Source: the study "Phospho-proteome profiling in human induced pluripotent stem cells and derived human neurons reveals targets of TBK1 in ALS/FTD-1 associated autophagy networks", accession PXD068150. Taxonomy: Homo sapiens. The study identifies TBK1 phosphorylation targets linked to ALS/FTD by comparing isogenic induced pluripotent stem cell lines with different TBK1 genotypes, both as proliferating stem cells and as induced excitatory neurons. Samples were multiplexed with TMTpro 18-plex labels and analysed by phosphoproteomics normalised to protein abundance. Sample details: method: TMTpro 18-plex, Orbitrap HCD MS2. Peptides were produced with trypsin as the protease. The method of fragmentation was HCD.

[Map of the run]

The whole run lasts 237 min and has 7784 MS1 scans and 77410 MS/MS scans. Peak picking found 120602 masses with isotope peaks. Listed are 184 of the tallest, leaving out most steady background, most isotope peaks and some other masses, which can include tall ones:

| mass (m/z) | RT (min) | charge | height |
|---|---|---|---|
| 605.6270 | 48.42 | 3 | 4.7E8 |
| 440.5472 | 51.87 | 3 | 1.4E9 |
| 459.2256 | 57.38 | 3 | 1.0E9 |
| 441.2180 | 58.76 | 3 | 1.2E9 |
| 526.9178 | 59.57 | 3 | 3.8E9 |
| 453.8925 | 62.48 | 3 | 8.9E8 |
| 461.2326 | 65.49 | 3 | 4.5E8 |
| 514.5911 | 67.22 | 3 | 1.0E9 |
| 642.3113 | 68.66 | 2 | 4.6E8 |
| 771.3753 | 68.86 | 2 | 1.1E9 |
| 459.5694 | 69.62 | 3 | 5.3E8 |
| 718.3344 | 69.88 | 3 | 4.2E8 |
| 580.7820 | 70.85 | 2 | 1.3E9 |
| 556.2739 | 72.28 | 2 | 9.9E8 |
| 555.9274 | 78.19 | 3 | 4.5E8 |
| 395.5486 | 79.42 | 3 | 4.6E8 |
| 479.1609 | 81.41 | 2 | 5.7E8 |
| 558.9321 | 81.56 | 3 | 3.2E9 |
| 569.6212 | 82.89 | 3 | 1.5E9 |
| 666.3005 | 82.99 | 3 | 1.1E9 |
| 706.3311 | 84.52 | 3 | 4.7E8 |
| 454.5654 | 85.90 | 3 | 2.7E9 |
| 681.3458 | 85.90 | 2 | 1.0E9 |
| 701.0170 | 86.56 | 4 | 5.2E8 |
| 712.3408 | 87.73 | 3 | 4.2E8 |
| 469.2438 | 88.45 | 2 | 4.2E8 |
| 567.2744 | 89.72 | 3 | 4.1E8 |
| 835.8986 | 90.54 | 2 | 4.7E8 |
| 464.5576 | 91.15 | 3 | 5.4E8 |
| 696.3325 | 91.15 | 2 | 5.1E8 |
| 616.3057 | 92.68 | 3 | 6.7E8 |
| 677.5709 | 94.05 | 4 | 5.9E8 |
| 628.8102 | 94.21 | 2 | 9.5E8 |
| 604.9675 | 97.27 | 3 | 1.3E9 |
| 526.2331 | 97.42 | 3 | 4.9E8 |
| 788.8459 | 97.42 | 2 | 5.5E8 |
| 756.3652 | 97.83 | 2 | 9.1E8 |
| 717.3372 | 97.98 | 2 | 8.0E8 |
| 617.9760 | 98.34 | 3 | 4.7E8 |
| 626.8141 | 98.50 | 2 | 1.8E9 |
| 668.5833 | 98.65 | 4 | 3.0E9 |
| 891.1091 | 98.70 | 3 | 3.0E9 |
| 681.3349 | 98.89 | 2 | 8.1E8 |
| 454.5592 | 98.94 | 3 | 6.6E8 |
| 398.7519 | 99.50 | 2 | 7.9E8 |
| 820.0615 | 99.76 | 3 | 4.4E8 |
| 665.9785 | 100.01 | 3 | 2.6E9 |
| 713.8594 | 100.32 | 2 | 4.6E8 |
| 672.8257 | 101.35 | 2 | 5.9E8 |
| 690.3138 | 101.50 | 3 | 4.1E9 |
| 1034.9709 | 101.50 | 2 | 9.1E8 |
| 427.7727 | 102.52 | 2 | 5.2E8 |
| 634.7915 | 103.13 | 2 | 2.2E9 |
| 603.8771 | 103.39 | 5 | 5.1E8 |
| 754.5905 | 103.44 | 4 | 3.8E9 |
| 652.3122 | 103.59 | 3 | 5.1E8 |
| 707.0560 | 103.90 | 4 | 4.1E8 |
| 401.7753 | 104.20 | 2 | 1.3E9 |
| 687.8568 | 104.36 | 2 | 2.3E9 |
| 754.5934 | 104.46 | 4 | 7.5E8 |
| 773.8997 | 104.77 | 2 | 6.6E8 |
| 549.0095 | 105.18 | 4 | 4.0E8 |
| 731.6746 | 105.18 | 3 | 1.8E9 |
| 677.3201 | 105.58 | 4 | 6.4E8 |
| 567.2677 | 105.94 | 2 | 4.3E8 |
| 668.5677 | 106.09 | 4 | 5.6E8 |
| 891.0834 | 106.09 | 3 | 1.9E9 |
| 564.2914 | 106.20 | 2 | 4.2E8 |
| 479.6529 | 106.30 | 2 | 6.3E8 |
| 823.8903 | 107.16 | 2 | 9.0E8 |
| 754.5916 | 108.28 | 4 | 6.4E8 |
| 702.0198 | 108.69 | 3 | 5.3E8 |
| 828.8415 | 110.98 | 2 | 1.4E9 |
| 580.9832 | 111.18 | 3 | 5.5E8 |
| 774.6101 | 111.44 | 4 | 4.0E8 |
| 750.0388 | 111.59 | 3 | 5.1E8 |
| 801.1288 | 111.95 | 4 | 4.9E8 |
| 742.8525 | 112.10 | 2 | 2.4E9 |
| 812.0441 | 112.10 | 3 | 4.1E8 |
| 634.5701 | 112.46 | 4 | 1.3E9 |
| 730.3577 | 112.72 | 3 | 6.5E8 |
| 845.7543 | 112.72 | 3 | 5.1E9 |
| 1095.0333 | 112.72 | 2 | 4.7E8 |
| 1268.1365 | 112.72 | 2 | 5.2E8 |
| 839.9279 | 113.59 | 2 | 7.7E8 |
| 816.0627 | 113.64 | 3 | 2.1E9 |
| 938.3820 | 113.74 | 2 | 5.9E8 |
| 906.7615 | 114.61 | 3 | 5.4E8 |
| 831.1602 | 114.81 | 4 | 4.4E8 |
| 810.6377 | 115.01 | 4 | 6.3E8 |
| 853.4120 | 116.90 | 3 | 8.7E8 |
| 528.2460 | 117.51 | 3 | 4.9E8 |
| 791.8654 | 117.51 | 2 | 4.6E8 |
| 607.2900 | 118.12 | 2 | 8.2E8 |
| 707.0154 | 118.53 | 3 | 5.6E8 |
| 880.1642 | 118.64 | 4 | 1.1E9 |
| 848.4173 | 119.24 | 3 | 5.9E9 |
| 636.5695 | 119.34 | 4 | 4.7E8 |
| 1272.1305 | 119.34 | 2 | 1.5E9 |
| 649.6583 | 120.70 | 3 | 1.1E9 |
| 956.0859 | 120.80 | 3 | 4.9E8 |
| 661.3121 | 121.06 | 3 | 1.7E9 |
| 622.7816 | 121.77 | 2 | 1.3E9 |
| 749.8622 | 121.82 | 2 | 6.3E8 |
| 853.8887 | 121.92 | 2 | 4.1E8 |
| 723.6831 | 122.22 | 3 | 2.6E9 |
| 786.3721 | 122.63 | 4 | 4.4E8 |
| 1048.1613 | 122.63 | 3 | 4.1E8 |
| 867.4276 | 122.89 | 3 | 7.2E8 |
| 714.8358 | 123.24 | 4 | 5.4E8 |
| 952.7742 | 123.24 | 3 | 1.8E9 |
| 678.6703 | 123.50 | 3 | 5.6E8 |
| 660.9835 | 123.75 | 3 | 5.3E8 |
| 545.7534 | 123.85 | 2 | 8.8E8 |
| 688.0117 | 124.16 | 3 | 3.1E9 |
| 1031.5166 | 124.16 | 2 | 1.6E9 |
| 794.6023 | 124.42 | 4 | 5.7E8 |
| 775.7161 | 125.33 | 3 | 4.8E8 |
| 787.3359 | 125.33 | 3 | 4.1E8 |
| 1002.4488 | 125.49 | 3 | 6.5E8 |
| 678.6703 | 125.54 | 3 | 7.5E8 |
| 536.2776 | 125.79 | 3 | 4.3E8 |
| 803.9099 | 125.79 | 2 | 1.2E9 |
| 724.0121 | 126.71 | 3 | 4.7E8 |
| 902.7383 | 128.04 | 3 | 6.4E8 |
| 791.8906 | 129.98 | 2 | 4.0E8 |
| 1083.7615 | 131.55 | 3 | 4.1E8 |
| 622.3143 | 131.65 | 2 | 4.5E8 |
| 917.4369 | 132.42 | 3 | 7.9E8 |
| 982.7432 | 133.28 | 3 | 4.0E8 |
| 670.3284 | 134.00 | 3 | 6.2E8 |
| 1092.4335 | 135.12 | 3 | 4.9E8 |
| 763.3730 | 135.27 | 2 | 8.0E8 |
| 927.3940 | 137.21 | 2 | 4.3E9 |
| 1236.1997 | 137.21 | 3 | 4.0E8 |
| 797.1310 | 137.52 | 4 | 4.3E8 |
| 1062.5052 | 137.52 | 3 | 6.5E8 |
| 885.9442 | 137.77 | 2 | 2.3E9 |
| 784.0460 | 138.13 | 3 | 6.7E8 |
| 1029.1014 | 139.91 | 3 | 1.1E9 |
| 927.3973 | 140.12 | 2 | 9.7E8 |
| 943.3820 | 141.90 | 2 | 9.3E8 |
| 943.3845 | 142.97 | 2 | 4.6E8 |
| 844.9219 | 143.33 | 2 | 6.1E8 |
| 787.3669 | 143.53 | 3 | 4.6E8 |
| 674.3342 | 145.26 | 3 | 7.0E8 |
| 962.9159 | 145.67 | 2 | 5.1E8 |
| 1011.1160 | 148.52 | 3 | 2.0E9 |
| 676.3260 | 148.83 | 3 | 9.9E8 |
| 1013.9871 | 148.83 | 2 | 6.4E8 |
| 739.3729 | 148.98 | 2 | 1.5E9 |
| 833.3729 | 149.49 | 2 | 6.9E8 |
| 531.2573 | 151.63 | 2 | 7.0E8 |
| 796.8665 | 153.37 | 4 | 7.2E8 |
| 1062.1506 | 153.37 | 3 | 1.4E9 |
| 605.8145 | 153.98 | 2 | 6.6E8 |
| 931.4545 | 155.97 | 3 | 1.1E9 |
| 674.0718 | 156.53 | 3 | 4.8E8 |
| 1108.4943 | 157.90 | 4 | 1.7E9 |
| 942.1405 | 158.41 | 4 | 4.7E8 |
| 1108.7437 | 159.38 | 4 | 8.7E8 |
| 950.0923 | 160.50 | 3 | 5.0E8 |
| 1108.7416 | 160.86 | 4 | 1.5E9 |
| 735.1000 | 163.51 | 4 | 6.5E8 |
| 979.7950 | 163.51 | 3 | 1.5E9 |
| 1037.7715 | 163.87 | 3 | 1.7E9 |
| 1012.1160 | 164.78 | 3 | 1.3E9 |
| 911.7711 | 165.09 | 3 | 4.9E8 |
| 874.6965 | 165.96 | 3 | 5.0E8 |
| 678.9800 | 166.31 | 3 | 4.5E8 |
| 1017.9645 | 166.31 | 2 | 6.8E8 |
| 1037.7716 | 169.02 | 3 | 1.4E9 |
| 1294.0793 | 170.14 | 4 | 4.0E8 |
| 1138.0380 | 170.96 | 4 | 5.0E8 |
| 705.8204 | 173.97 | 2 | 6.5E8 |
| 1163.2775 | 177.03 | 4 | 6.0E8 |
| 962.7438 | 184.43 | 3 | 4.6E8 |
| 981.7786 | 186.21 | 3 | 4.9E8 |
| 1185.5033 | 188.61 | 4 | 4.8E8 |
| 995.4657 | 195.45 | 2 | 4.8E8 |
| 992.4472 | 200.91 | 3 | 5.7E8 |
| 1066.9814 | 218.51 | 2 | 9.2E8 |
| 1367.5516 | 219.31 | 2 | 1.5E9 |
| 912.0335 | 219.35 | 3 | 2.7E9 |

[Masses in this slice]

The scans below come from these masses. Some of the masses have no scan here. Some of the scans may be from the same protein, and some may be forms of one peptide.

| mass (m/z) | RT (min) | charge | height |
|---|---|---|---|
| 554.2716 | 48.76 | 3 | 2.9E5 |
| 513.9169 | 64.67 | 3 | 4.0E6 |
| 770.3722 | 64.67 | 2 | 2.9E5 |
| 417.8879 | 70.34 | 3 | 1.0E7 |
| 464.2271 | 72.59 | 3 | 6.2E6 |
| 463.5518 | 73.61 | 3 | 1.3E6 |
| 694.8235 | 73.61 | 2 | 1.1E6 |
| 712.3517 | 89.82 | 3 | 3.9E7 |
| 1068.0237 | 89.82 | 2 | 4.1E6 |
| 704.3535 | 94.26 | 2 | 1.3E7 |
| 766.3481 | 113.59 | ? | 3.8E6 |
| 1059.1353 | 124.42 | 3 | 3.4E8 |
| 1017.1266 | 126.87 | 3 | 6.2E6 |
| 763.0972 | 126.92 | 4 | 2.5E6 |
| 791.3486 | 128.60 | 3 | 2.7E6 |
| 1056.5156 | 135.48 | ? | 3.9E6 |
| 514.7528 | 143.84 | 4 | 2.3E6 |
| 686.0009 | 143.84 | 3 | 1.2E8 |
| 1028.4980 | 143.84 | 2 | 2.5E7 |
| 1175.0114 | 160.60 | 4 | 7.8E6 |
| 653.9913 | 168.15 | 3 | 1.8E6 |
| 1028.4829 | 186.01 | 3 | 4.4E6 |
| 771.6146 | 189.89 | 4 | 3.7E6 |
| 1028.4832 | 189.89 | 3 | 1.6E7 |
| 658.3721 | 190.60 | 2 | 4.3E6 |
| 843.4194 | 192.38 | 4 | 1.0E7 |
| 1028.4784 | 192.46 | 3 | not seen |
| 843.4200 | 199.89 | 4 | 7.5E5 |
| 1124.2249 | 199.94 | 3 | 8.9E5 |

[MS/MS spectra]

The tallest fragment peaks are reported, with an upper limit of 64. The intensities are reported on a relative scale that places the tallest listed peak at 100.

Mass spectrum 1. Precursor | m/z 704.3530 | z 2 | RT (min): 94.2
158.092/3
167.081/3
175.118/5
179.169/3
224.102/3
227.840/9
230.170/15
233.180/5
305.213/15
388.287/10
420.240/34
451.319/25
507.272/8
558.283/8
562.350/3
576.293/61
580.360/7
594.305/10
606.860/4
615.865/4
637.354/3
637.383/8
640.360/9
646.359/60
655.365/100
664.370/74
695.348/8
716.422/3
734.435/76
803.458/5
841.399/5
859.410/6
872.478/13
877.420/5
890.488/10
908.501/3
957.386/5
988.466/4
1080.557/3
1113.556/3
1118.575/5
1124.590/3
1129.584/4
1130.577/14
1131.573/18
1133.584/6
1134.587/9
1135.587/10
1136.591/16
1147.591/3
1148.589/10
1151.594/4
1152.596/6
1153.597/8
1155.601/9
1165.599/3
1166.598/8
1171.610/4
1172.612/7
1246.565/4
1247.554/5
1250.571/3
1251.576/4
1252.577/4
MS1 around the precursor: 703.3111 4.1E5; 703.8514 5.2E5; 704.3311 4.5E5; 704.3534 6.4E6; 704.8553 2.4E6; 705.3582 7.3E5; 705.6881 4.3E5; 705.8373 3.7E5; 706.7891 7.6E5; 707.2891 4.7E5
Peptide: [TMTpro]-DSS[Phospho]PGEK[TMTpro]
Chance of being right: 99%
Next best: nothing close
From: Protein SCAF11 (SCAF11, Q99590)
Assigned peaks: y1 (451.32); y2 (580.36); y3 (637.38); y4 (734.44); y6 (988.47); b1 (420.24); b2 (507.27); b6 (957.39); y2-18 (562.35); y4-18 (716.42); y5-98 (803.46); y6-98 (890.49); b3-98 (576.29); b6-98 (859.41); precursor-98^2+ (655.37); precursor-18^2+ (695.35); tag ion (305.21)

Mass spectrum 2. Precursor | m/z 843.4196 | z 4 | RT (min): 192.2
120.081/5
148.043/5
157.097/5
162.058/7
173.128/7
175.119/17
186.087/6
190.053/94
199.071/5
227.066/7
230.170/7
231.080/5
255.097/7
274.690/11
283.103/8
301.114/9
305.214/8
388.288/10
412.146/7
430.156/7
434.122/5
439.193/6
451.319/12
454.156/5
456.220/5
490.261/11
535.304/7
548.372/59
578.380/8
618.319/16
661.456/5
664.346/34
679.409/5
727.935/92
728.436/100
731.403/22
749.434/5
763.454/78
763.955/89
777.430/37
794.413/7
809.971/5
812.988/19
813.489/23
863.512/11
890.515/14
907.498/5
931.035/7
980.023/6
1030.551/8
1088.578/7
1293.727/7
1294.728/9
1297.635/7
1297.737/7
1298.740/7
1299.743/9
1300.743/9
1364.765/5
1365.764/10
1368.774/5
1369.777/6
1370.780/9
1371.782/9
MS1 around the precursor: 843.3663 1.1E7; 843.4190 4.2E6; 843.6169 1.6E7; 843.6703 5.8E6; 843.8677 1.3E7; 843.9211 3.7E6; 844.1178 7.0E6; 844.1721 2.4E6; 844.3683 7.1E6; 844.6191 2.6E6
Peptide: [TMTpro]-TEELIES[Phospho]PK[TMTpro]LES[Phospho]SEGEIIQTVDR
Chance of being right: 45%
Next best: [TMTpro]-TEELIES[Phospho]PK[TMTpro]LESS[Phospho]EGEIIQTVDR [40%]; anything else [15%]
From: Protein SCAF11 (SCAF11, Q99590)
Assigned peaks (best match): y1 (175.12); y4 (490.26); y5 (618.32); y6 (731.40); y9 (1030.55); b2 (535.30); b3 (664.35); b4 (777.43); b5 (890.52); b7-98 (1088.58); a4 (749.43); tag ion (305.21)

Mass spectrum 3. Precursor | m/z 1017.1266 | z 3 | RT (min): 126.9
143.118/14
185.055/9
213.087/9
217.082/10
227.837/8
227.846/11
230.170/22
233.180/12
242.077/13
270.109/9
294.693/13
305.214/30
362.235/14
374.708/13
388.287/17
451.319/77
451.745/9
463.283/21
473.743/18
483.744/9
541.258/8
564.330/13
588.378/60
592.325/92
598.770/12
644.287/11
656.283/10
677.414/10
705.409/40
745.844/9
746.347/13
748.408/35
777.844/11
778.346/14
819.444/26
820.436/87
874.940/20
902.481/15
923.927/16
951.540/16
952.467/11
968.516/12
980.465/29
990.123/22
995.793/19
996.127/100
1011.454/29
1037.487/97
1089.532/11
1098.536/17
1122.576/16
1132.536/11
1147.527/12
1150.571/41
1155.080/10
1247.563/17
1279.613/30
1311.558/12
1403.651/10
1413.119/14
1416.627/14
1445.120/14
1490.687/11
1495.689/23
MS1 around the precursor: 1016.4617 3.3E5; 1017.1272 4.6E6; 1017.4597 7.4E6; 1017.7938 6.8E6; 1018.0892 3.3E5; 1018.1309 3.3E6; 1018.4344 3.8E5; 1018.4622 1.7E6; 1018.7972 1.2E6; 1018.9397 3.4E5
Peptide: [TMTpro]-GTELDC[Carbamidomethyl]GIETDSGVDDDM[Oxidation]AC[Carbamidomethyl]HK[TMTpro]
Chance of being right: 99%
Next best: nothing close
From: Caspase-3 (CASP3, P42574)
Assigned peaks: y1 (451.32); y2 (588.38); y2^2+ (294.69); y3 (748.41); y3^2+ (374.71); y4 (819.44); y5^2+ (483.74); y6^2+ (541.26); y7^2+ (598.77); y8 (1311.56); y8^2+ (656.28); y11^2+ (777.84); b1 (362.24); b2 (463.28); b3 (592.33); b4 (705.41); b5 (820.44); b6 (980.47); b7 (1037.49); b8 (1150.57); b9 (1279.61); b11 (1495.69); y5-64 (902.48); y5-64^2+ (451.75); y7-64 (1132.54); y8-64 (1247.56); y10-64 (1403.65); y11-64 (1490.69); y11-64^2+ (745.84); a3 (564.33); a4 (677.41); a6 (952.47); a8 (1122.58); precursor-64^3+ (995.79); precursor-17^3+ (1011.45); int. TD (217.08); tag ion (305.21); y11-64^2+ M+1 (746.35); y11^2+ M+1 (778.35)

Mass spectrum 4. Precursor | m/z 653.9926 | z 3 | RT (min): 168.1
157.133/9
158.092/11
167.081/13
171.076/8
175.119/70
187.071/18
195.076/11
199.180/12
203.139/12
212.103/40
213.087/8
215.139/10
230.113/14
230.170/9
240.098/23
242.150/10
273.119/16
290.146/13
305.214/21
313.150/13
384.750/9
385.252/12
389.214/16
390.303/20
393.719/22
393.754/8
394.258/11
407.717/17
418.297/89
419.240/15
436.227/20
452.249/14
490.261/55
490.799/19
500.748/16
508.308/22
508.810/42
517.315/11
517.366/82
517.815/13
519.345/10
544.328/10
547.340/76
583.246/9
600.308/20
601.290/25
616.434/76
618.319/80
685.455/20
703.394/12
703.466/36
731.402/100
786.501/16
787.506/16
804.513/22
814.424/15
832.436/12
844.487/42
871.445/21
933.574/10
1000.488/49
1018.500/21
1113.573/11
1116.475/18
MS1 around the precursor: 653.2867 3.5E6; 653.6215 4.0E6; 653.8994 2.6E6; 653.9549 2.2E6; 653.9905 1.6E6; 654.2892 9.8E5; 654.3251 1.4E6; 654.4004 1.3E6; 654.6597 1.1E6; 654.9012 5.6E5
Peptide: [TMTpro]-LESS[Phospho]EGEIIQTVDR
Chance of being right: 55%
Next best: [TMTpro]-LES[Phospho]SEGEIIQTVDR [45%]
From: Protein SCAF11 (SCAF11, Q99590)
Assigned peaks (best match): y1 (175.12); y2 (290.15); y3 (389.21); y4 (490.26); y5 (618.32); y6 (731.40); y7 (844.49); b1 (418.30); b2 (547.34); b7 (1116.48); y1-17 (158.09); y2-17 (273.12); y5-18 (600.31); y5-17 (601.29); b4-98 (703.39); b5-98 (832.44); b7-98 (1018.50); a1 (390.30); a2 (519.35); int. EG (187.07); int. QT-18 (212.10); int. QT (230.11); int. IQ (242.15); tag ion (305.21)

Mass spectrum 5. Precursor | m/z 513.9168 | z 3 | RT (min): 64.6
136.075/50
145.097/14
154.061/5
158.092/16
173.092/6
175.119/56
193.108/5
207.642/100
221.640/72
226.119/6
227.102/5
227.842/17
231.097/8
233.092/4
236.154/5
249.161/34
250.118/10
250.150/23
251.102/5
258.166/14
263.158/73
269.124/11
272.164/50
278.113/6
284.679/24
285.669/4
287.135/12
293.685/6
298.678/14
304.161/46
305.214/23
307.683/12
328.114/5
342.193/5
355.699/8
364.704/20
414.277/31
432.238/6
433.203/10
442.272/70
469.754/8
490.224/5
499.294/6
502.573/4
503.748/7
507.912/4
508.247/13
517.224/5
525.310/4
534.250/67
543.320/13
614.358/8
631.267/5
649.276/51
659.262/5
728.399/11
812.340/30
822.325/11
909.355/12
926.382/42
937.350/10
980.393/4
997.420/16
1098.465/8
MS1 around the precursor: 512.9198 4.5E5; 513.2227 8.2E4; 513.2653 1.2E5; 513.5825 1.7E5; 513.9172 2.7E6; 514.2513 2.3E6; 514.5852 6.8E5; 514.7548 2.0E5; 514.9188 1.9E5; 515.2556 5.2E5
Peptide: [TMTpro]-HTANYDTEER
Chance of being right: 99%
Next best: nothing close
From: Protein SCAF11 (SCAF11, Q99590)
Assigned peaks: y1 (175.12); y2 (304.16); y3 (433.20); y4 (534.25); y5 (649.28); y6 (812.34); y7 (926.38); y8 (997.42); y9 (1098.47); b1 (442.27); b1^2+ (221.64); b2 (543.32); b2^2+ (272.16); b3 (614.36); b3^2+ (307.68); b4 (728.40); b4^2+ (364.70); b6^2+ (503.75); y1-17 (158.09); y2-17 (287.14); y4-17 (517.22); y5-18 (631.27); y7-17 (909.36); y8-17 (980.39); b2-18 (525.31); b2-18^2+ (263.16); b3-18^2+ (298.68); b4-18^2+ (355.70); a1 (414.28); precursor-18^3+ (507.91); int. TA-28 (145.10); int. TA (173.09); int. TE (231.10); int. NY-28 (250.12); int. NY (278.11); imm Y (136.08); tag ion (305.21)

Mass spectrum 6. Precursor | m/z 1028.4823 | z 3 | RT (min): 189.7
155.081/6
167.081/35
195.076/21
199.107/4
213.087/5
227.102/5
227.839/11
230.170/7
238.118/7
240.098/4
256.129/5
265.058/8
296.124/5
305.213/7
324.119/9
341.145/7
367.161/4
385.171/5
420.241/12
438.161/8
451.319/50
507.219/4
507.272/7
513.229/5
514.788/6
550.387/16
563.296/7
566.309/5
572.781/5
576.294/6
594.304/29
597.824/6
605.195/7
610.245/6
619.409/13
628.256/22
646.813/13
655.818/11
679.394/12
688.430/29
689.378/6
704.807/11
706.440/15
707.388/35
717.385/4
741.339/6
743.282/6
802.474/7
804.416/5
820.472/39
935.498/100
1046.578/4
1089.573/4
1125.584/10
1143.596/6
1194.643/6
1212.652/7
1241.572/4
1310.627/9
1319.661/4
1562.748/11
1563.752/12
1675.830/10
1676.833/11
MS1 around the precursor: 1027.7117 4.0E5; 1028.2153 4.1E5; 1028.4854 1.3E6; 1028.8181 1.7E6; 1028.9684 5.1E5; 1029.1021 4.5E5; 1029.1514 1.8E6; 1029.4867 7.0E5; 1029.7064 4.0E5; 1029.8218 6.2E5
Peptide: [TMTpro]-DSSIIDPGTEQDLPS[Phospho]PENSS[Phospho]VK[TMTpro]
Chance of being right: 98%
Next best: nothing close
From: Ubiquitin carboxyl-terminal hydrolase 34 (USP34, Q70CQ2)
Assigned peaks: y1 (451.32); y2 (550.39); y3 (717.39); y4 (804.42); y7^2+ (572.78); y9^2+ (704.81); b1 (420.24); b2 (507.27); b3 (594.30); b4 (707.39); b5 (820.47); b6 (935.50); b8 (1089.57); b10 (1319.66); b12 (1562.75); b13 (1675.83); y3-98 (619.41); y4-98 (706.44); y7-98 (1046.58); y9-98 (1310.63); y9-98^2+ (655.82); b3-18 (576.29); b4-18 (689.38); a3 (566.31); a4 (679.39); int. PG (155.08); int. PE-28 (199.11); int. DP (213.09); int. PE (227.10); int. PGT-18 (238.12); int. PGT (256.13); int. PS[Phospho] (265.06); int. PEN (341.15); int. PGTE (385.17); int. PGTEQ (513.23); int. PS[Phospho]PEN (605.20); int. PGTEQD (628.26); tag ion (305.21); b12 M+1 (1563.75); b13 M+1 (1676.83)

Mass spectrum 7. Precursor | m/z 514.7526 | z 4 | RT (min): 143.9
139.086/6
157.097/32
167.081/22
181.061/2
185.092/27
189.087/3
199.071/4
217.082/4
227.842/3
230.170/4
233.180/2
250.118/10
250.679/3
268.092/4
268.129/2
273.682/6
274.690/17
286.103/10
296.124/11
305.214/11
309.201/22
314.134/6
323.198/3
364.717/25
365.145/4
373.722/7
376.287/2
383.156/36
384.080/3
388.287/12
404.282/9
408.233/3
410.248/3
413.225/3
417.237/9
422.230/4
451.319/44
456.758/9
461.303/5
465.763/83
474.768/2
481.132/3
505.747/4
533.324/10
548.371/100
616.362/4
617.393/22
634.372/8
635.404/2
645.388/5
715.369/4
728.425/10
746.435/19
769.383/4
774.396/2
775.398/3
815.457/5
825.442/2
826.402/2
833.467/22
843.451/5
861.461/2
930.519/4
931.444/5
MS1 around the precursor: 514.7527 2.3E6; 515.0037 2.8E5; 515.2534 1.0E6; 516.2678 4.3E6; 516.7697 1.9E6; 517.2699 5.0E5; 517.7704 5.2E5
Peptide: [TMTpro]-VETVS[Phospho]QPSES[Phospho]PK[TMTpro]
Chance of being right: 95%
Next best: nothing close
From: Protein SCAF11 (SCAF11, Q99590)
Assigned peaks: y1 (451.32); y2 (548.37); y2^2+ (274.69); y3 (715.37); y5 (931.44); b1 (404.28); b2 (533.32); b3 (634.37); y3-98 (617.39); y3-98^2+ (309.20); y4-98 (746.44); y4-18 (826.40); y4-98^2+ (373.72); y5-98 (833.47); y5-98^2+ (417.24); y6-98^2+ (465.76); y6-18^2+ (505.75); b3-18 (616.36); b6-98 (930.52); a1 (376.29); int. PS-28 (157.10); int. PS-18 (167.08); int. PS (185.09); int. SE-28 (189.09); int. SE-18 (199.07); int. SE (217.08); int. PSE-18 (296.12); int. PSE (314.13); int. SES[Phospho] (384.08); int. PSES[Phospho] (481.13); tag ion (305.21)

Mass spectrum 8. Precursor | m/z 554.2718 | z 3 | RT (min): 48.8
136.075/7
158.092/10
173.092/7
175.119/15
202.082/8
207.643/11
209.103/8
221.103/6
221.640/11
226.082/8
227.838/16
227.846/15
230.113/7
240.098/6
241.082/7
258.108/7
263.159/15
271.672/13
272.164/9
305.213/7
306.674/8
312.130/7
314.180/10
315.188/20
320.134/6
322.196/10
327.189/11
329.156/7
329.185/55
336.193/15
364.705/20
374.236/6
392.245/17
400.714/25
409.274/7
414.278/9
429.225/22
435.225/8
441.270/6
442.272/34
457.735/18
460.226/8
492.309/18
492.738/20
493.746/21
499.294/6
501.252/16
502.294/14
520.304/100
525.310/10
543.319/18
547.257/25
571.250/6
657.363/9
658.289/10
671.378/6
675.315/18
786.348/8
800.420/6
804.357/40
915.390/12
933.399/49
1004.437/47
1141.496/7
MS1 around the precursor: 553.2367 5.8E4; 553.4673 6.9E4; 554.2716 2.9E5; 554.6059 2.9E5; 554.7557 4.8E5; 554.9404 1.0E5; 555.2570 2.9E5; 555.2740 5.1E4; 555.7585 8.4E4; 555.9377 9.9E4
Peptide: [TMTpro]-SQHAEEQSNNGR
Chance of being right: 99%
Next best: nothing close
From: Ubiquitin carboxyl-terminal hydrolase 34 (USP34, Q70CQ2)
Assigned peaks: y1 (175.12); y4 (460.23); y5 (547.26); y6 (675.32); y7 (804.36); y8 (933.40); y9 (1004.44); y10 (1141.50); y10^2+ (571.25); b1 (392.25); b2 (520.30); b3 (657.36); b3^2+ (329.19); b4^2+ (364.71); b5^2+ (429.23); b6^2+ (493.75); y1-17 (158.09); y3-17 (329.16); y6-17 (658.29); y7-18 (786.35); y8-18 (915.39); b2-18 (502.29); a2 (492.31); int. SN (202.08); int. HA (209.10); int. EQ-28 (230.11); int. EQ-18 (240.10); int. EQ (258.11); tag ion (305.21)

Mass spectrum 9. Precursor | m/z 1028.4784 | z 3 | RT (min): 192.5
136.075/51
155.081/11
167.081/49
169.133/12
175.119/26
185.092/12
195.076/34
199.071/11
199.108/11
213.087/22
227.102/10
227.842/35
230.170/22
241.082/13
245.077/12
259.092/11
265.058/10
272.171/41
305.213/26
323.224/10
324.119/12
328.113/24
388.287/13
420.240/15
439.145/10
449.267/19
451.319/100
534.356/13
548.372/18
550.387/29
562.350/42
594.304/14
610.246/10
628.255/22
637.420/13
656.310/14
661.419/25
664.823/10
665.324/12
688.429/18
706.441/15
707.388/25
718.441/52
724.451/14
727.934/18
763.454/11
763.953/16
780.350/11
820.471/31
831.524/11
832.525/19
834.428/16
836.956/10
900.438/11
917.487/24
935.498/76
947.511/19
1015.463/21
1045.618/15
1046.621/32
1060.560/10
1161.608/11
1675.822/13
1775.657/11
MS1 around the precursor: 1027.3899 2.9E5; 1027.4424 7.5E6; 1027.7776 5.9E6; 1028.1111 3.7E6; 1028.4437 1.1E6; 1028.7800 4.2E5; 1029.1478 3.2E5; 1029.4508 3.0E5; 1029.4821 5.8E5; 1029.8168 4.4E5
The same precursor as scan 6, but 3 min later. A modification may sit on another residue here, which would move the fragments between the two sites. Recurring here: scan 6's b1, b3, b4, b5, b6, y1 and y2.
Peptide: [TMTpro]-DSSIIDPGT[Phospho]EQDLPS[Phospho]PENSSVK[TMTpro]
Chance of being right: 80%
Next best: anything else [20%]
From: Ubiquitin carboxyl-terminal hydrolase 34 (USP34, Q70CQ2), if the peptide is right
Assigned peaks: y1 (451.32); y2 (550.39); y3 (637.42); y4 (724.45); y9^2+ (664.82); b1 (420.24); b3 (594.30); b4 (707.39); b5 (820.47); b6 (935.50); y4-18 (706.44); y9-17^2+ (656.31); b6-18 (917.49); tag ion (305.21); y9^2+ M+1 (665.32)

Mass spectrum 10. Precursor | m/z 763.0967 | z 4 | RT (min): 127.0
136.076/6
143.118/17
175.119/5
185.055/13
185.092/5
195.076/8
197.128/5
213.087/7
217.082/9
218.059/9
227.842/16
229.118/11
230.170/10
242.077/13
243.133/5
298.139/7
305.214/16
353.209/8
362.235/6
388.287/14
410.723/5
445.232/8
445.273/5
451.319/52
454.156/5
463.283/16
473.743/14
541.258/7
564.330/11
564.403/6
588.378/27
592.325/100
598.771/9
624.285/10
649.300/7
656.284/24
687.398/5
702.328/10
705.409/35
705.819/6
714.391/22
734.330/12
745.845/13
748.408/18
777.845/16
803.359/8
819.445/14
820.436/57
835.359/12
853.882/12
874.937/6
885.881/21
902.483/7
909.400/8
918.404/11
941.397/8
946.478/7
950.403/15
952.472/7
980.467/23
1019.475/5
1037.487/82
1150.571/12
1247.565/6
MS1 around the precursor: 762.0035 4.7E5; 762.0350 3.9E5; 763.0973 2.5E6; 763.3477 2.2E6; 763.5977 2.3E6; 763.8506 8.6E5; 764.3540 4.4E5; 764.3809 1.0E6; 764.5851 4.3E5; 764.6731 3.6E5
Same neutral mass as scan 3, in a different charge state and at about the same time. The peaks in common include that scan's y1, y2, y3, y4, y6^2+, y7^2+, y8^2+ and y11^2+.
Peptide: [TMTpro]-GTELDC[Carbamidomethyl]GIETDSGVDDDM[Oxidation]AC[Carbamidomethyl]HK[TMTpro]
Chance of being right: 99%
Next best: nothing close
From: Caspase-3 (CASP3, P42574)
Assigned peaks: y1 (451.32); y2 (588.38); y3 (748.41); y4 (819.45); y6^2+ (541.26); y7^2+ (598.77); y8^2+ (656.28); y9^2+ (705.82); y10^2+ (734.33); y11^2+ (777.85); y12^2+ (835.36); y13^2+ (885.88); y14^2+ (950.40); b1 (362.24); b2 (463.28); b3 (592.33); b4 (705.41); b5 (820.44); b6 (980.47); b7 (1037.49); b8 (1150.57); y5-64 (902.48); y8-64 (1247.57); y8-64^2+ (624.29); y10-64^2+ (702.33); y11-64^2+ (745.85); y12-64^2+ (803.36); y13-64^2+ (853.88); y14-64^2+ (918.40); y14-18^2+ (941.40); b2-18 (445.27); b4-18 (687.40); b7-18 (1019.48); a3 (564.33); a6 (952.47); int. TD (217.08); int. C[Carbamidomethyl]G (218.06); int. LD (229.12); int. EL (243.13); tag ion (305.21)

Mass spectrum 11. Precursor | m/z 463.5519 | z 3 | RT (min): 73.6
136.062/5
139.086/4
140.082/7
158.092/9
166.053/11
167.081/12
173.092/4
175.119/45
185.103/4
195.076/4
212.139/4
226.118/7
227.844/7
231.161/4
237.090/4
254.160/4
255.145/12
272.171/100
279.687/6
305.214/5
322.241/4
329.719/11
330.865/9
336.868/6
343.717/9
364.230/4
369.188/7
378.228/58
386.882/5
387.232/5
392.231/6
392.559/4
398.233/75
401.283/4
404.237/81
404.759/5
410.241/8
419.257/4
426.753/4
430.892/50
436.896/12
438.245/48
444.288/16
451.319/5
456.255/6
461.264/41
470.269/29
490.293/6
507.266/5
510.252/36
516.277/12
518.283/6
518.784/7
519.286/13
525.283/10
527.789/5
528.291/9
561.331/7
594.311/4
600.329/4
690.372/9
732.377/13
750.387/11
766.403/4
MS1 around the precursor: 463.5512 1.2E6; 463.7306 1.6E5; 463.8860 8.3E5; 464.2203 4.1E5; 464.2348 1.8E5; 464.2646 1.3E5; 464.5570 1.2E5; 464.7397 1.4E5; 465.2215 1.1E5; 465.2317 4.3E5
Peptide: [TMTpro]-RPQS[Phospho]PS[Phospho]PR
Chance of being right: 99%
Next best: nothing close
From: Protein SCAF11 (SCAF11, Q99590)
Assigned peaks: y1 (175.12); y2 (272.17); b1^2+ (231.16); b2^2+ (279.69); b3^2+ (343.72); y1-17 (158.09); y2-18 (254.16); y2-17 (255.15); y4-98 (438.25); b4-98^2+ (378.23); b5-98^2+ (426.75); b6-98^2+ (510.25); precursor-98^3+ (430.89); int. PQ (226.12); tag ion (305.21)

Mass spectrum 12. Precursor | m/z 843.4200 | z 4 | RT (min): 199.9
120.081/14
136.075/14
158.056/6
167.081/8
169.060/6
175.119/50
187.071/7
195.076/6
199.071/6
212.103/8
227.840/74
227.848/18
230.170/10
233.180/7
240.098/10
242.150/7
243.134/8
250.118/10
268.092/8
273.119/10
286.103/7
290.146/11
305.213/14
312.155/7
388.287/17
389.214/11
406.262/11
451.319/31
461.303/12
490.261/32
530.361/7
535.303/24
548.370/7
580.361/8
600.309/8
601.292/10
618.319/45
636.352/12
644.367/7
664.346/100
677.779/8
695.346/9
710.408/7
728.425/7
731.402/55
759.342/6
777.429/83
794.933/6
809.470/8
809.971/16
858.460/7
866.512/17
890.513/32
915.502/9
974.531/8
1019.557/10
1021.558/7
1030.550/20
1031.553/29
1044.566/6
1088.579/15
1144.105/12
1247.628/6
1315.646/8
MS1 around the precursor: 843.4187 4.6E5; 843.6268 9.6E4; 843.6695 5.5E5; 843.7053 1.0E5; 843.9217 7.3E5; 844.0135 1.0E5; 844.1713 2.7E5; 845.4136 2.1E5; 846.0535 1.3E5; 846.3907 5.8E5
Peptide: [TMTpro]-TEELIES[Phospho]PK[TMTpro]LES[Phospho]SEGEIIQTVDR
Chance of being right: 55%
Next best: [TMTpro]-TEELIES[Phospho]PK[TMTpro]LESS[Phospho]EGEIIQTVDR [40%]
From: Protein SCAF11 (SCAF11, Q99590)
Assigned peaks (best match): y1 (175.12); y2 (290.15); y3 (389.21); y4 (490.26); y5 (618.32); y6 (731.40); y9 (1030.55); b1 (406.26); b2 (535.30); b3 (664.35); b4 (777.43); b5 (890.51); b6 (1019.56); b9^2+ (858.46); y2-17 (273.12); y5-18 (600.31); y5-17 (601.29); y12-98 (1315.65); b7-98 (1088.58); b9-98^2+ (809.47); a3 (636.35); int. EG-18 (169.06); int. EG (187.07); int. IQ (242.15); int. EL (243.13); int. PK[TMTpro] (530.36); tag ion (305.21)

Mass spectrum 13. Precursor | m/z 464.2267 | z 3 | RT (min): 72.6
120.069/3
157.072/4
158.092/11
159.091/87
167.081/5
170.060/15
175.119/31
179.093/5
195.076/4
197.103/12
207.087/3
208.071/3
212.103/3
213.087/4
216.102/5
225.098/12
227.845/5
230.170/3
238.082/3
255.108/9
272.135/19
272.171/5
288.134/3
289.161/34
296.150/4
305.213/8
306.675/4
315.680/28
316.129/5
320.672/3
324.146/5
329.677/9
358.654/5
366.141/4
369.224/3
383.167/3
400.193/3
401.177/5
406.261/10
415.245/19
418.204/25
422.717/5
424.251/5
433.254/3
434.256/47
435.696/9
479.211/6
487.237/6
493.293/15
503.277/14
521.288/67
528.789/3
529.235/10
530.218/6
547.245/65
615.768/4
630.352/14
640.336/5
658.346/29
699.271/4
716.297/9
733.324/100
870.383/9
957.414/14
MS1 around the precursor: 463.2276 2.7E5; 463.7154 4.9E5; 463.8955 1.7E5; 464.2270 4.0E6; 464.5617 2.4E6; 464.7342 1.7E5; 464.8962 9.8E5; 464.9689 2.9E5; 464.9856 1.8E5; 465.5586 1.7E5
Peptide: [TMTpro]-ESHWEENR
Chance of being right: 99%
Next best: nothing close
From: Protein SCAF11 (SCAF11, Q99590)
Assigned peaks: y1 (175.12); y2 (289.16); y3 (418.20); y4 (547.25); y5 (733.32); y6 (870.38); y6^2+ (435.70); y7 (957.41); y7^2+ (479.21); b1 (434.26); b2 (521.29); b3 (658.35); b3^2+ (329.68); b4^2+ (422.72); b5^2+ (487.24); y1-17 (158.09); y2-17 (272.14); y3-18 (400.19); y3-17 (401.18); y4-18 (529.24); y4-17 (530.22); y5-17 (716.30); y5-17^2+ (358.65); b2-18 (503.28); b3-18 (640.34); b3-18^2+ (320.67); a1 (406.26); a2 (493.29); a3 (630.35); int. SH-28 (197.10); int. SH-18 (207.09); int. SH (225.10); int. WE-28 (288.13); int. HW-28 (296.15); int. WE (316.13); int. HW (324.15); imm W (159.09); tag ion (305.21)

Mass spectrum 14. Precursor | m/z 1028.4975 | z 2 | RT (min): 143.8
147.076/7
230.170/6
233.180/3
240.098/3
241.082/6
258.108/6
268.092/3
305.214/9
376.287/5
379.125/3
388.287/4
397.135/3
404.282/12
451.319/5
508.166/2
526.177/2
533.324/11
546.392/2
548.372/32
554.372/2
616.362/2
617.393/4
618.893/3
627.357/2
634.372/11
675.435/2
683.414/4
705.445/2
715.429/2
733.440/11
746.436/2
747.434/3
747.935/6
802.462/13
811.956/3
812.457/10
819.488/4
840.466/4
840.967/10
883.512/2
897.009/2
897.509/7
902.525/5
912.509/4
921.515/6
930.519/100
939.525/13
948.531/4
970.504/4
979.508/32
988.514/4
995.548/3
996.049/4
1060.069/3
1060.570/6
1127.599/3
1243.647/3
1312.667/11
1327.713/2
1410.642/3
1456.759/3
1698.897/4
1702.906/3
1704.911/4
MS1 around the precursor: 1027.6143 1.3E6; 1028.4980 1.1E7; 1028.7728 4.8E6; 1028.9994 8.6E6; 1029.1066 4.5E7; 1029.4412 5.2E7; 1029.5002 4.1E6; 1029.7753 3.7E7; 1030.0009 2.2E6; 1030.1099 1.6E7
The same neutral mass as scan 7, in a different charge state and at about the same time. A modification may sit on another residue here, which would move the fragments between the two sites. The peaks in common include scan 7's b1, b2, b3, y1 and y2.
Peptide: [TMTpro]-VETVSQPS[Phospho]ES[Phospho]PK[TMTpro]
Chance of being right: 90%
Next best: [TMTpro]-VETVS[Phospho]QPSES[Phospho]PK[TMTpro] [5%]
From: Protein SCAF11 (SCAF11, Q99590)
Assigned peaks (best match): y1 (451.32); y2 (548.37); b1 (404.28); b2 (533.32); b3 (634.37); b4 (733.44); b6 (948.53); y3-98 (617.39); y4-98 (746.44); b3-18 (616.36); b4-18 (715.43); b5-18 (802.46); b6-18 (930.52); b9-98 (1243.65); b10-98 (1410.64); a1 (376.29); a4 (705.45); precursor-98^2+ (979.51); tag ion (305.21)

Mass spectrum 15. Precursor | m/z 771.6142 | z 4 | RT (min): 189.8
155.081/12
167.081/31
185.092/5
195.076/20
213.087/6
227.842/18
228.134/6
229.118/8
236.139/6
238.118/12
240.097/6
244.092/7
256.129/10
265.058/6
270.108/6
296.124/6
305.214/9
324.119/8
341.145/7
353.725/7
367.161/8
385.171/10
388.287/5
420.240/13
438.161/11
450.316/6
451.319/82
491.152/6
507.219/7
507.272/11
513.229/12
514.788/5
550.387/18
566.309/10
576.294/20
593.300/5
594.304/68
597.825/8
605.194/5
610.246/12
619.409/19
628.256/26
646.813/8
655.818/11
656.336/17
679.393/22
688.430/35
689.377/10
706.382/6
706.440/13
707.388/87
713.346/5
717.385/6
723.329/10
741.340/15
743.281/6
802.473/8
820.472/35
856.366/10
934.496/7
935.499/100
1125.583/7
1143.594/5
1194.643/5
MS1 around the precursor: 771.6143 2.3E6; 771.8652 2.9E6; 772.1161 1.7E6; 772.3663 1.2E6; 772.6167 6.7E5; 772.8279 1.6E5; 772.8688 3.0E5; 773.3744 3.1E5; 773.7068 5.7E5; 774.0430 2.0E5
Same neutral mass as scan 6, at another charge and at about the same time. Recurring here: scan 6's b2, b3, b4, b5, b6, y1, y2 and y3.
Peptide: [TMTpro]-DSSIIDPGTEQDLPS[Phospho]PENSS[Phospho]VK[TMTpro]
Chance of being right: 95%
Next best: nothing close
From: Ubiquitin carboxyl-terminal hydrolase 34 (USP34, Q70CQ2)
Assigned peaks: y1 (451.32); y2 (550.39); y3 (717.39); b1 (420.24); b2 (507.27); b3 (594.30); b4 (707.39); b5 (820.47); b6 (935.50); y3-98 (619.41); y4-98 (706.44); y4-98^2+ (353.73); y9-98^2+ (655.82); b3-18 (576.29); b4-18 (689.38); a3 (566.31); a4 (679.39); int. PG (155.08); int. DP-28 (185.09); int. DP (213.09); int. ID (229.12); int. PGT-18 (238.12); int. QD (244.09); int. PGT (256.13); int. PS[Phospho] (265.06); int. DPG (270.11); int. PEN (341.15); int. PGTE (385.17); int. PS[Phospho]PE (491.15); int. PGTEQ (513.23); int. PS[Phospho]PEN (605.19); int. PGTEQD (628.26); tag ion (305.21)

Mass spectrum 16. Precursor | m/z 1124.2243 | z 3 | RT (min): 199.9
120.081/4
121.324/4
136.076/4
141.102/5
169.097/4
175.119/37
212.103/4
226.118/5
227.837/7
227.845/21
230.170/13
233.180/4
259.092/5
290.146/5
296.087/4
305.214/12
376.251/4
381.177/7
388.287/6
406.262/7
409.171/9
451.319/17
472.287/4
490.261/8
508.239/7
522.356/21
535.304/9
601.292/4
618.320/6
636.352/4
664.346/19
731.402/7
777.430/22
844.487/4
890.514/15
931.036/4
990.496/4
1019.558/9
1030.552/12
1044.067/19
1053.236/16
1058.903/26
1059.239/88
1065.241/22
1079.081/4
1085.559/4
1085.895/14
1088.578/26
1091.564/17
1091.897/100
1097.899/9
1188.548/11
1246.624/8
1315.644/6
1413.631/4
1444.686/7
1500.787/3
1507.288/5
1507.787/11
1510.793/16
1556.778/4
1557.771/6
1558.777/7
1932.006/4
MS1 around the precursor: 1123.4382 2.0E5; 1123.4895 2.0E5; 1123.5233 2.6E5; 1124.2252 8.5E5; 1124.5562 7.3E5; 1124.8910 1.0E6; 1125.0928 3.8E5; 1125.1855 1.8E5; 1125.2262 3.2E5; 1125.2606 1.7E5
Peptide: [TMTpro]-TEELIES[Phospho]PK[TMTpro]LES[Phospho]SEGEIIQTVDR
Chance of being right: 95%
Next best: [TMTpro]-TEELIES[Phospho]PK[TMTpro]LESS[Phospho]EGEIIQTVDR [5%]
From: Protein SCAF11 (SCAF11, Q99590)
Assigned peaks (best match): y1 (175.12); y2 (290.15); y4 (490.26); y5 (618.32); y6 (731.40); y7 (844.49); y9 (1030.55); y11 (1246.62); y12 (1413.63); b1 (406.26); b2 (535.30); b3 (664.35); b4 (777.43); b5 (890.51); b6 (1019.56); y5-17 (601.29); y12-98 (1315.64); y13-98 (1444.69); y14-98 (1557.77); y16-98^2+ (1044.07); b7-98 (1088.58); a3 (636.35); precursor-98^3+ (1091.56); tag ion (305.21); y14-98 M+1 (1558.78)

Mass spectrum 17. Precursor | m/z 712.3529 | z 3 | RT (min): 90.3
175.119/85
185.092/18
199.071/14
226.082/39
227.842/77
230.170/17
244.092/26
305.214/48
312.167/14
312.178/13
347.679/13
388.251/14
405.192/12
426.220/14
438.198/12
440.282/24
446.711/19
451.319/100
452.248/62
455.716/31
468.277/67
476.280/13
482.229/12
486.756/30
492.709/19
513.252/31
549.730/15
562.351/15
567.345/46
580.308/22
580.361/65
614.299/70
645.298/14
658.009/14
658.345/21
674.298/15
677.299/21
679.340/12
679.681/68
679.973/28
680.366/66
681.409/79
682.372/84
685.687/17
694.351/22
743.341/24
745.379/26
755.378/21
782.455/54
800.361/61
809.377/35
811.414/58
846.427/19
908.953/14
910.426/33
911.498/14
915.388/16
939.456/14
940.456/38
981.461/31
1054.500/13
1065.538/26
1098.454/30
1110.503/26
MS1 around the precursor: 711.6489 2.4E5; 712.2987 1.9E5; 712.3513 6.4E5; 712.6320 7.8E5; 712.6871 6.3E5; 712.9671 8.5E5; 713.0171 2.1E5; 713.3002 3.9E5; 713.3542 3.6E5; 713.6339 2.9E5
Peptide: [TMTpro]-M[Oxidation]QNDTAENETTEK[TMTpro]
Chance of being right: 99%
Next best: nothing close
From: Caldesmon (CALD1, Q05682)
Assigned peaks: y1 (451.32); y2 (580.36); y3 (681.41); y4 (782.46); y5 (911.50); b1 (452.25); b2 (580.31); b3 (694.35); b4 (809.38); b5 (910.43); b6 (981.46); b7 (1110.50); y2-18 (562.35); b4-64 (745.38); b5-64 (846.43); tag ion (305.21)

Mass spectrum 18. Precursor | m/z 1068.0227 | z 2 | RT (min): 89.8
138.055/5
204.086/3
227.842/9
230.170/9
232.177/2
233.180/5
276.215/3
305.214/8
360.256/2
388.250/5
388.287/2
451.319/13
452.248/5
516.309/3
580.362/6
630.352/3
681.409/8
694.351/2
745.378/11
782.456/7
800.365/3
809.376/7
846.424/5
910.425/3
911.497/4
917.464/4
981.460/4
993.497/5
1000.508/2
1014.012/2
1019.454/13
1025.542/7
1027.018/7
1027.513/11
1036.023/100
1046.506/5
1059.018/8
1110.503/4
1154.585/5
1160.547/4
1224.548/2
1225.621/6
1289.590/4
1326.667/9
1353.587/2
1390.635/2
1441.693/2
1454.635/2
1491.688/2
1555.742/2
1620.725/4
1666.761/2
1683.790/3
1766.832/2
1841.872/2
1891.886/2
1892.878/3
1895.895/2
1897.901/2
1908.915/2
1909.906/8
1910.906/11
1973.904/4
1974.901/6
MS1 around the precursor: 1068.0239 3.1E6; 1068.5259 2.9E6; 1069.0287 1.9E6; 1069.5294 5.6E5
The same neutral mass as scan 17, in a different charge state and at about the same time. The peaks in common include scan 17's b5, b6, b7, y1, y2, y3, y4 and y5.
Peptide: [TMTpro]-M[Oxidation]QNDTAENETTEK[TMTpro]
Chance of being right: 99%
Next best: nothing close
From: Caldesmon (CALD1, Q05682)
Assigned peaks: y1 (451.32); y2 (580.36); y3 (681.41); y4 (782.46); y5 (911.50); y6 (1025.54); y7 (1154.59); y8 (1225.62); y9 (1326.67); y10 (1441.69); y11 (1555.74); y12 (1683.79); b1 (452.25); b3 (694.35); b4 (809.38); b5 (910.43); b6 (981.46); b7 (1110.50); b8 (1224.55); b9 (1353.59); b10 (1454.64); y12-17 (1666.76); b2-64 (516.31); b3-64 (630.35); b4-64 (745.38); b5-64 (846.42); b6-64 (917.46); b7-64 (1046.51); b8-64 (1160.55); b9-64 (1289.59); b10-64 (1390.64); b11-64 (1491.69); b12-64 (1620.73); precursor-64^2+ (1036.02); precursor-18^2+ (1059.02); tag ion (305.21)

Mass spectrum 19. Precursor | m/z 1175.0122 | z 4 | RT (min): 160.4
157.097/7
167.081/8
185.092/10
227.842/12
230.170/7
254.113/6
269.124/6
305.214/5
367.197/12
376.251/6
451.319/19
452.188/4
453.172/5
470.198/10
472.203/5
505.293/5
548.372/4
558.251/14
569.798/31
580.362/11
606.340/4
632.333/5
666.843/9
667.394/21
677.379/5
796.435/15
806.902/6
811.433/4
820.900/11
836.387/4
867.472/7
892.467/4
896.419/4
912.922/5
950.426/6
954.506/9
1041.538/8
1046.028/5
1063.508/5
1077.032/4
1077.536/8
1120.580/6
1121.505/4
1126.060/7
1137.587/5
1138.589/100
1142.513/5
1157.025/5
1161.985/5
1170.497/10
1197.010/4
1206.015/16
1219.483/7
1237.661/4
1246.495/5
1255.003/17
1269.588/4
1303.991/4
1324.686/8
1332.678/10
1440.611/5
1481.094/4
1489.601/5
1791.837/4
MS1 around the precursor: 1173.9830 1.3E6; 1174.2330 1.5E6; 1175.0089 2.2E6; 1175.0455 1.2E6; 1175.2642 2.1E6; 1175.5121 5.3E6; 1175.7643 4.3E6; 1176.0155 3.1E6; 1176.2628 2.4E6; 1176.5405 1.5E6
Peptide: [TMTpro]-AETASQSQRS[Phospho]PIS[Phospho]DNS[Phospho]GC[Carbamidomethyl]DAPGNSNPSLSVPSSAESEK[TMTpro]
Chance of being right: 95%
Next best: nothing close
From: Protein SCAF11 (SCAF11, Q99590)
Assigned peaks: y1 (451.32); y2 (580.36); y3 (667.39); y4 (796.44); y5 (867.47); y6 (954.51); y7 (1041.54); y8 (1138.59); y8^2+ (569.80); y9 (1237.66); y10 (1324.69); y13^2+ (811.43); y18^2+ (1046.03); b1 (376.25); b2 (505.29); b3 (606.34); b4 (677.38); b6 (892.47); b9^2+ (632.33); b12^2+ (820.90); b20^2+ (1303.99); y8-18 (1120.58); b10-98 (1332.68); b10-98^2+ (666.84); b14-98^2+ (912.92); b19-98^2+ (1219.48); b20-98^2+ (1255.00); b25-98^2+ (1489.60); precursor-18^4+ (1170.50); int. PS-28 (157.10); int. PS-18 (167.08); int. PS (185.09); int. PGN (269.12); int. PGNSN (470.20); int. PSSAE (472.20); tag ion (305.21)

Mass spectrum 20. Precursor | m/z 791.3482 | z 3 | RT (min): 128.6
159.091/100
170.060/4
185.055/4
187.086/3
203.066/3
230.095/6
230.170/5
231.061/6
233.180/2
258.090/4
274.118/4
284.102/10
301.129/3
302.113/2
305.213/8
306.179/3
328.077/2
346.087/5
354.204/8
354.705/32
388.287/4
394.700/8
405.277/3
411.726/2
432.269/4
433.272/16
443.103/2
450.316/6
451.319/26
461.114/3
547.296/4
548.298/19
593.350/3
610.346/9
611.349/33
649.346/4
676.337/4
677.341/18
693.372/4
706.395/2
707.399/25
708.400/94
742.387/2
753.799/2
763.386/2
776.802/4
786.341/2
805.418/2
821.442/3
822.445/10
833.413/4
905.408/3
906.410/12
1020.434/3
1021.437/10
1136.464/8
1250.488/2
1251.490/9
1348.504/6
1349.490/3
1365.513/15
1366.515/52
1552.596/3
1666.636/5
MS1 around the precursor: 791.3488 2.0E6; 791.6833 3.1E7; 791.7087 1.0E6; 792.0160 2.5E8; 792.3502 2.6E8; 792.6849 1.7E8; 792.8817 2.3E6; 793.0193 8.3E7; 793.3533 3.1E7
Peptide: [TMTpro]-SLDSNDS[Phospho]GVYTS[Phospho]AC[Carbamidomethyl]K[TMTpro]
Chance of being right: 10%
Next best: [TMTpro]-SLDSNDS[Phospho]GVYT[Phospho]SAC[Carbamidomethyl]K[TMTpro] [10%]; [TMTpro]-SLDSNDSGVY[Phospho]TS[Phospho]AC[Carbamidomethyl]K[TMTpro] [5%]; [TMTpro]-SLDSNDSGVYT[Phospho]S[Phospho]AC[Carbamidomethyl]K[TMTpro] [5%]; anything else [70%]
From: Eomesodermin homolog (EOMES, O95936), if the peptide is right
Assigned peaks (best match): y1 (451.32); y2 (611.35); y2^2+ (306.18); tag ion (305.21)
Further peaks fit a co-eluting peptide: [TMTpro]-QDENDDDDDWNPC[Carbamidomethyl]K[TMTpro] (3+), giving b2 (548.30); b3 (677.34); y3 (708.40); y4 (822.45); b5 (906.41); b6 (1021.44); b7 (1136.46); b8 (1251.49); b9 (1366.52); b10 (1552.60); b11 (1666.64)

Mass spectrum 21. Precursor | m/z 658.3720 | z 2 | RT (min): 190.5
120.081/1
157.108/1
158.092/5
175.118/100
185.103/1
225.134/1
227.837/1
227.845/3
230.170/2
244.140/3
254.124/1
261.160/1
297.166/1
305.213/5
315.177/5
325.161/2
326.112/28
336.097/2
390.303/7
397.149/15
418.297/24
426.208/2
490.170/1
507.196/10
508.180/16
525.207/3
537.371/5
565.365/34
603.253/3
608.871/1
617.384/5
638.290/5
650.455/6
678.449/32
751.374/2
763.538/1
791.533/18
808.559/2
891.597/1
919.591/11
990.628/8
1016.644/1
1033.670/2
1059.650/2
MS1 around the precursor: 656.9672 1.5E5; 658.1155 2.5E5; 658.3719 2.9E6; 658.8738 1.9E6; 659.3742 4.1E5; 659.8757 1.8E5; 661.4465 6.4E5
Peptide: [TMTpro]-LFIIQAC[Trioxidation]R
Chance of being right: 45%
Next best: [TMTpro]-IFIIQAC[Trioxidation]R [45%]
From: Caspase-3 (CASP3, P42574) (or a close relative)
Assigned peaks (best match): y1 (175.12); y2 (326.11); y3 (397.15); y4 (525.21); y5 (638.29); y6 (751.37); b1 (418.30); b2 (565.37); b3 (678.45); b4 (791.53); b5 (919.59); b6 (990.63); y1-18 (157.11); y1-17 (158.09); y4-18 (507.20); y4-17 (508.18); a1 (390.30); a2 (537.37); a3 (650.46); a4 (763.54); a5 (891.60); int. FI (261.16); imm F (120.08); tag ion (305.21)

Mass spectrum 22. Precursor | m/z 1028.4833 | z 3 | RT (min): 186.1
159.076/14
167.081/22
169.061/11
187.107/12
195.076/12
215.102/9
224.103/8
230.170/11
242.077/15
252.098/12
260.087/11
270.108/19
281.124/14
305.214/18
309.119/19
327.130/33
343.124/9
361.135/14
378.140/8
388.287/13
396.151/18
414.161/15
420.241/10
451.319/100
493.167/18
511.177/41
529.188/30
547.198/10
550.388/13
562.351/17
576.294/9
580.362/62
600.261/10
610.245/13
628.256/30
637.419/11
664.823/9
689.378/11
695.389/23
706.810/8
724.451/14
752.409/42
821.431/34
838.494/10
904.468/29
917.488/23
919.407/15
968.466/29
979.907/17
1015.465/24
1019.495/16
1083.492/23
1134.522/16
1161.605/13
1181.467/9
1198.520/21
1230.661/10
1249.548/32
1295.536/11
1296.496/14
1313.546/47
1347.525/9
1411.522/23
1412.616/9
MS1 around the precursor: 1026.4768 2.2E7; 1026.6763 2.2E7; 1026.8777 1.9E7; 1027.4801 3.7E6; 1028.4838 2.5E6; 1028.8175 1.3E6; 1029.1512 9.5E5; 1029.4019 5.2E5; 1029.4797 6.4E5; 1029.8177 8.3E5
The same neutral mass as scan 15, in a different charge state, but 4 min earlier. A modification may sit on another residue here, which would move the fragments between the two sites. Recurring here: scan 15's b1, y1 and y2.
Peptide: [TMTpro]-DSS[Phospho]IIDPGTEQDLPS[Phospho]PENSSVK[TMTpro]
Chance of being right: 55%
Next best: [TMTpro]-DS[Phospho]SIIDPGTEQDLPS[Phospho]PENSSVK[TMTpro] [35%]
From: Ubiquitin carboxyl-terminal hydrolase 34 (USP34, Q70CQ2)
Assigned peaks (best match): y1 (451.32); y2 (550.39); y3 (637.42); y4 (724.45); y5 (838.49); y9^2+ (664.82); b1 (420.24); b6 (1015.47); y9-98 (1230.66); y17-18^2+ (1083.49); b3-98 (576.29); b4-98 (689.38); b6-98 (917.49); int. DPG (270.11); int. LPS[Phospho] (378.14); int. DLPS[Phospho] (493.17); int. PGTEQD (628.26); tag ion (305.21)

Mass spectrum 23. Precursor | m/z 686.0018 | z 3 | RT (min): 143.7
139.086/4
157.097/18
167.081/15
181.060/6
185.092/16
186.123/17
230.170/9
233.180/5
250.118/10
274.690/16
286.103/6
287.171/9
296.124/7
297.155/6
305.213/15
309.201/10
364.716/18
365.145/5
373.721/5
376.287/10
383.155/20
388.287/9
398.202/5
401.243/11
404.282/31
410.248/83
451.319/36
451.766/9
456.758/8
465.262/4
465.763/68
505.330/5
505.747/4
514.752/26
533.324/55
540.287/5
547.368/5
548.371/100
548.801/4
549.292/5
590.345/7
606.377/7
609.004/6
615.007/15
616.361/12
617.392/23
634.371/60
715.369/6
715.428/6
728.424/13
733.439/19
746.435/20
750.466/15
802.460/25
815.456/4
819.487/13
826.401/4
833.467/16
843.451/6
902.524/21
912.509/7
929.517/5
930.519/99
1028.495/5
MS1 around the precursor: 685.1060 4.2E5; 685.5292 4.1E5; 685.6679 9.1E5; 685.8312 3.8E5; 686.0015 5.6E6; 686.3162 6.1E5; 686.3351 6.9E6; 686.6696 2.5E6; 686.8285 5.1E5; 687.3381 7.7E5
Same neutral mass as scan 7, at another charge and at about the same time. Recurring here: that scan's b1, b2, b3, y1, y2, y2^2+ and y3.
Peptide: [TMTpro]-VETVS[Phospho]QPSES[Phospho]PK[TMTpro]
Chance of being right: 99%
Next best: nothing close
From: Protein SCAF11 (SCAF11, Q99590)
Assigned peaks: y1 (451.32); y2 (548.37); y2^2+ (274.69); y3 (715.37); y6^2+ (514.75); b1 (404.28); b2 (533.32); b3 (634.37); b4 (733.44); b6 (1028.50); y3-98 (617.39); y3-98^2+ (309.20); y4-98 (746.44); y4-18 (826.40); y4-98^2+ (373.72); y5-98 (833.47); y6-98^2+ (465.76); y6-18^2+ (505.75); b3-18 (616.36); b4-18 (715.43); b5-98 (802.46); b6-98 (930.52); a1 (376.29); a2 (505.33); a3 (606.38); int. PS-28 (157.10); int. PS-18 (167.08); int. PS (185.09); tag ion (305.21)

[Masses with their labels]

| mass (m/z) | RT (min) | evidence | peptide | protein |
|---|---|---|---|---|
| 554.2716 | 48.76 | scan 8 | [TMTpro]-SQHAEEQSNNGR | USP34 |
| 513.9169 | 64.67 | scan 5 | [TMTpro]-HTANYDTEER | SCAF11 |
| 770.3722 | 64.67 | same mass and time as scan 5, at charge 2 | [TMTpro]-HTANYDTEER | SCAF11 |
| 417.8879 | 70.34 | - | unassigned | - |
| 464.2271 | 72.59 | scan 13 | [TMTpro]-ESHWEENR | SCAF11 |
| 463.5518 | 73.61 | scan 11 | [TMTpro]-RPQS[Phospho]PS[Phospho]PR | SCAF11 |
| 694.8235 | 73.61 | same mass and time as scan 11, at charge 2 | [TMTpro]-RPQS[Phospho]PS[Phospho]PR | SCAF11 |
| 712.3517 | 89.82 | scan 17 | [TMTpro]-M[Oxidation]QNDTAENETTEK[TMTpro] | CALD1 |
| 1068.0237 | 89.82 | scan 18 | [TMTpro]-M[Oxidation]QNDTAENETTEK[TMTpro] | CALD1 |
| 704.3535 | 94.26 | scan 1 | [TMTpro]-DSS[Phospho]PGEK[TMTpro] | SCAF11 |
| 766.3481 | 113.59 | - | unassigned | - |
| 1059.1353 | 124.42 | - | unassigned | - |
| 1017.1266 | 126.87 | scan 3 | [TMTpro]-GTELDC[Carbamidomethyl]GIETDSGVDDDM[Oxidation]AC[Carbamidomethyl]HK[TMTpro] | CASP3 |
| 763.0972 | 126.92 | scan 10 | [TMTpro]-GTELDC[Carbamidomethyl]GIETDSGVDDDM[Oxidation]AC[Carbamidomethyl]HK[TMTpro] | CASP3 |
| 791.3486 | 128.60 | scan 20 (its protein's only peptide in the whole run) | [TMTpro]-SLDSNDS[Phospho]GVYTS[Phospho]AC[Carbamidomethyl]K[TMTpro] (only a guess) | EOMES, if the peptide is right (rests on one peptide) |
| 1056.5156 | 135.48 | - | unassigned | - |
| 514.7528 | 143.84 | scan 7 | [TMTpro]-VETVS[Phospho]QPSES[Phospho]PK[TMTpro] | SCAF11 |
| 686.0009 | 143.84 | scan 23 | [TMTpro]-VETVS[Phospho]QPSES[Phospho]PK[TMTpro] | SCAF11 |
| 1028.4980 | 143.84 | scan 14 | [TMTpro]-VETVSQPS[Phospho]ES[Phospho]PK[TMTpro] (site uncertain) | SCAF11 |
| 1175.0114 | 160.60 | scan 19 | [TMTpro]-AETASQSQRS[Phospho]PIS[Phospho]DNS[Phospho]GC[Carbamidomethyl]DAPGNSNPSLSVPSSAESEK[TMTpro] | SCAF11 |
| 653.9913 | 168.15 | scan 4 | [TMTpro]-LESS[Phospho]EGEIIQTVDR (site uncertain) | SCAF11 |
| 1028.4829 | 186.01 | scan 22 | [TMTpro]-DSS[Phospho]IIDPGTEQDLPS[Phospho]PENSSVK[TMTpro] (site uncertain) | USP34 |
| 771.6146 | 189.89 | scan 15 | [TMTpro]-DSSIIDPGTEQDLPS[Phospho]PENSS[Phospho]VK[TMTpro] | USP34 |
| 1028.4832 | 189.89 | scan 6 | [TMTpro]-DSSIIDPGTEQDLPS[Phospho]PENSS[Phospho]VK[TMTpro] | USP34 |
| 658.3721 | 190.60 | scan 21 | [TMTpro]-LFIIQAC[Trioxidation]R (I or L uncertain) | CASP3 (or a close relative) |
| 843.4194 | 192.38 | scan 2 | [TMTpro]-TEELIES[Phospho]PK[TMTpro]LES[Phospho]SEGEIIQTVDR (site uncertain) | SCAF11 |
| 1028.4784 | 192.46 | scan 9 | [TMTpro]-DSSIIDPGT[Phospho]EQDLPS[Phospho]PENSSVK[TMTpro] (uncertain) | USP34, if the peptide is right |
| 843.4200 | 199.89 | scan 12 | [TMTpro]-TEELIES[Phospho]PK[TMTpro]LES[Phospho]SEGEIIQTVDR (site uncertain) | SCAF11 |
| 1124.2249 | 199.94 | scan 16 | [TMTpro]-TEELIES[Phospho]PK[TMTpro]LES[Phospho]SEGEIIQTVDR (site uncertain) | SCAF11 |

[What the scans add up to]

- Scans 1, 2, 4, 5, 7, 11, 12, 13, 14, 16, 19 and 23: 8 peptides of Protein SCAF11 (SCAF11, Q99590). These scans cover residues 329-366, 460-469, 602-624, 767-778, 813-820, 900-906 and 1044-1051 of its 1463 residues.
- Scans 3, 10 and 21: 2 peptides of Caspase-3 (CASP3, P42574). These scans cover residues 157-186 of its 277 residues. 1 of the peptides could also come from a close relative.
- Scans 6, 8, 15 and 22: 2 peptides of Ubiquitin carboxyl-terminal hydrolase 34 (USP34, Q70CQ2). These scans cover residues 3392-3413 and 3432-3443 of its 3546 residues. Scan 9 may belong here too.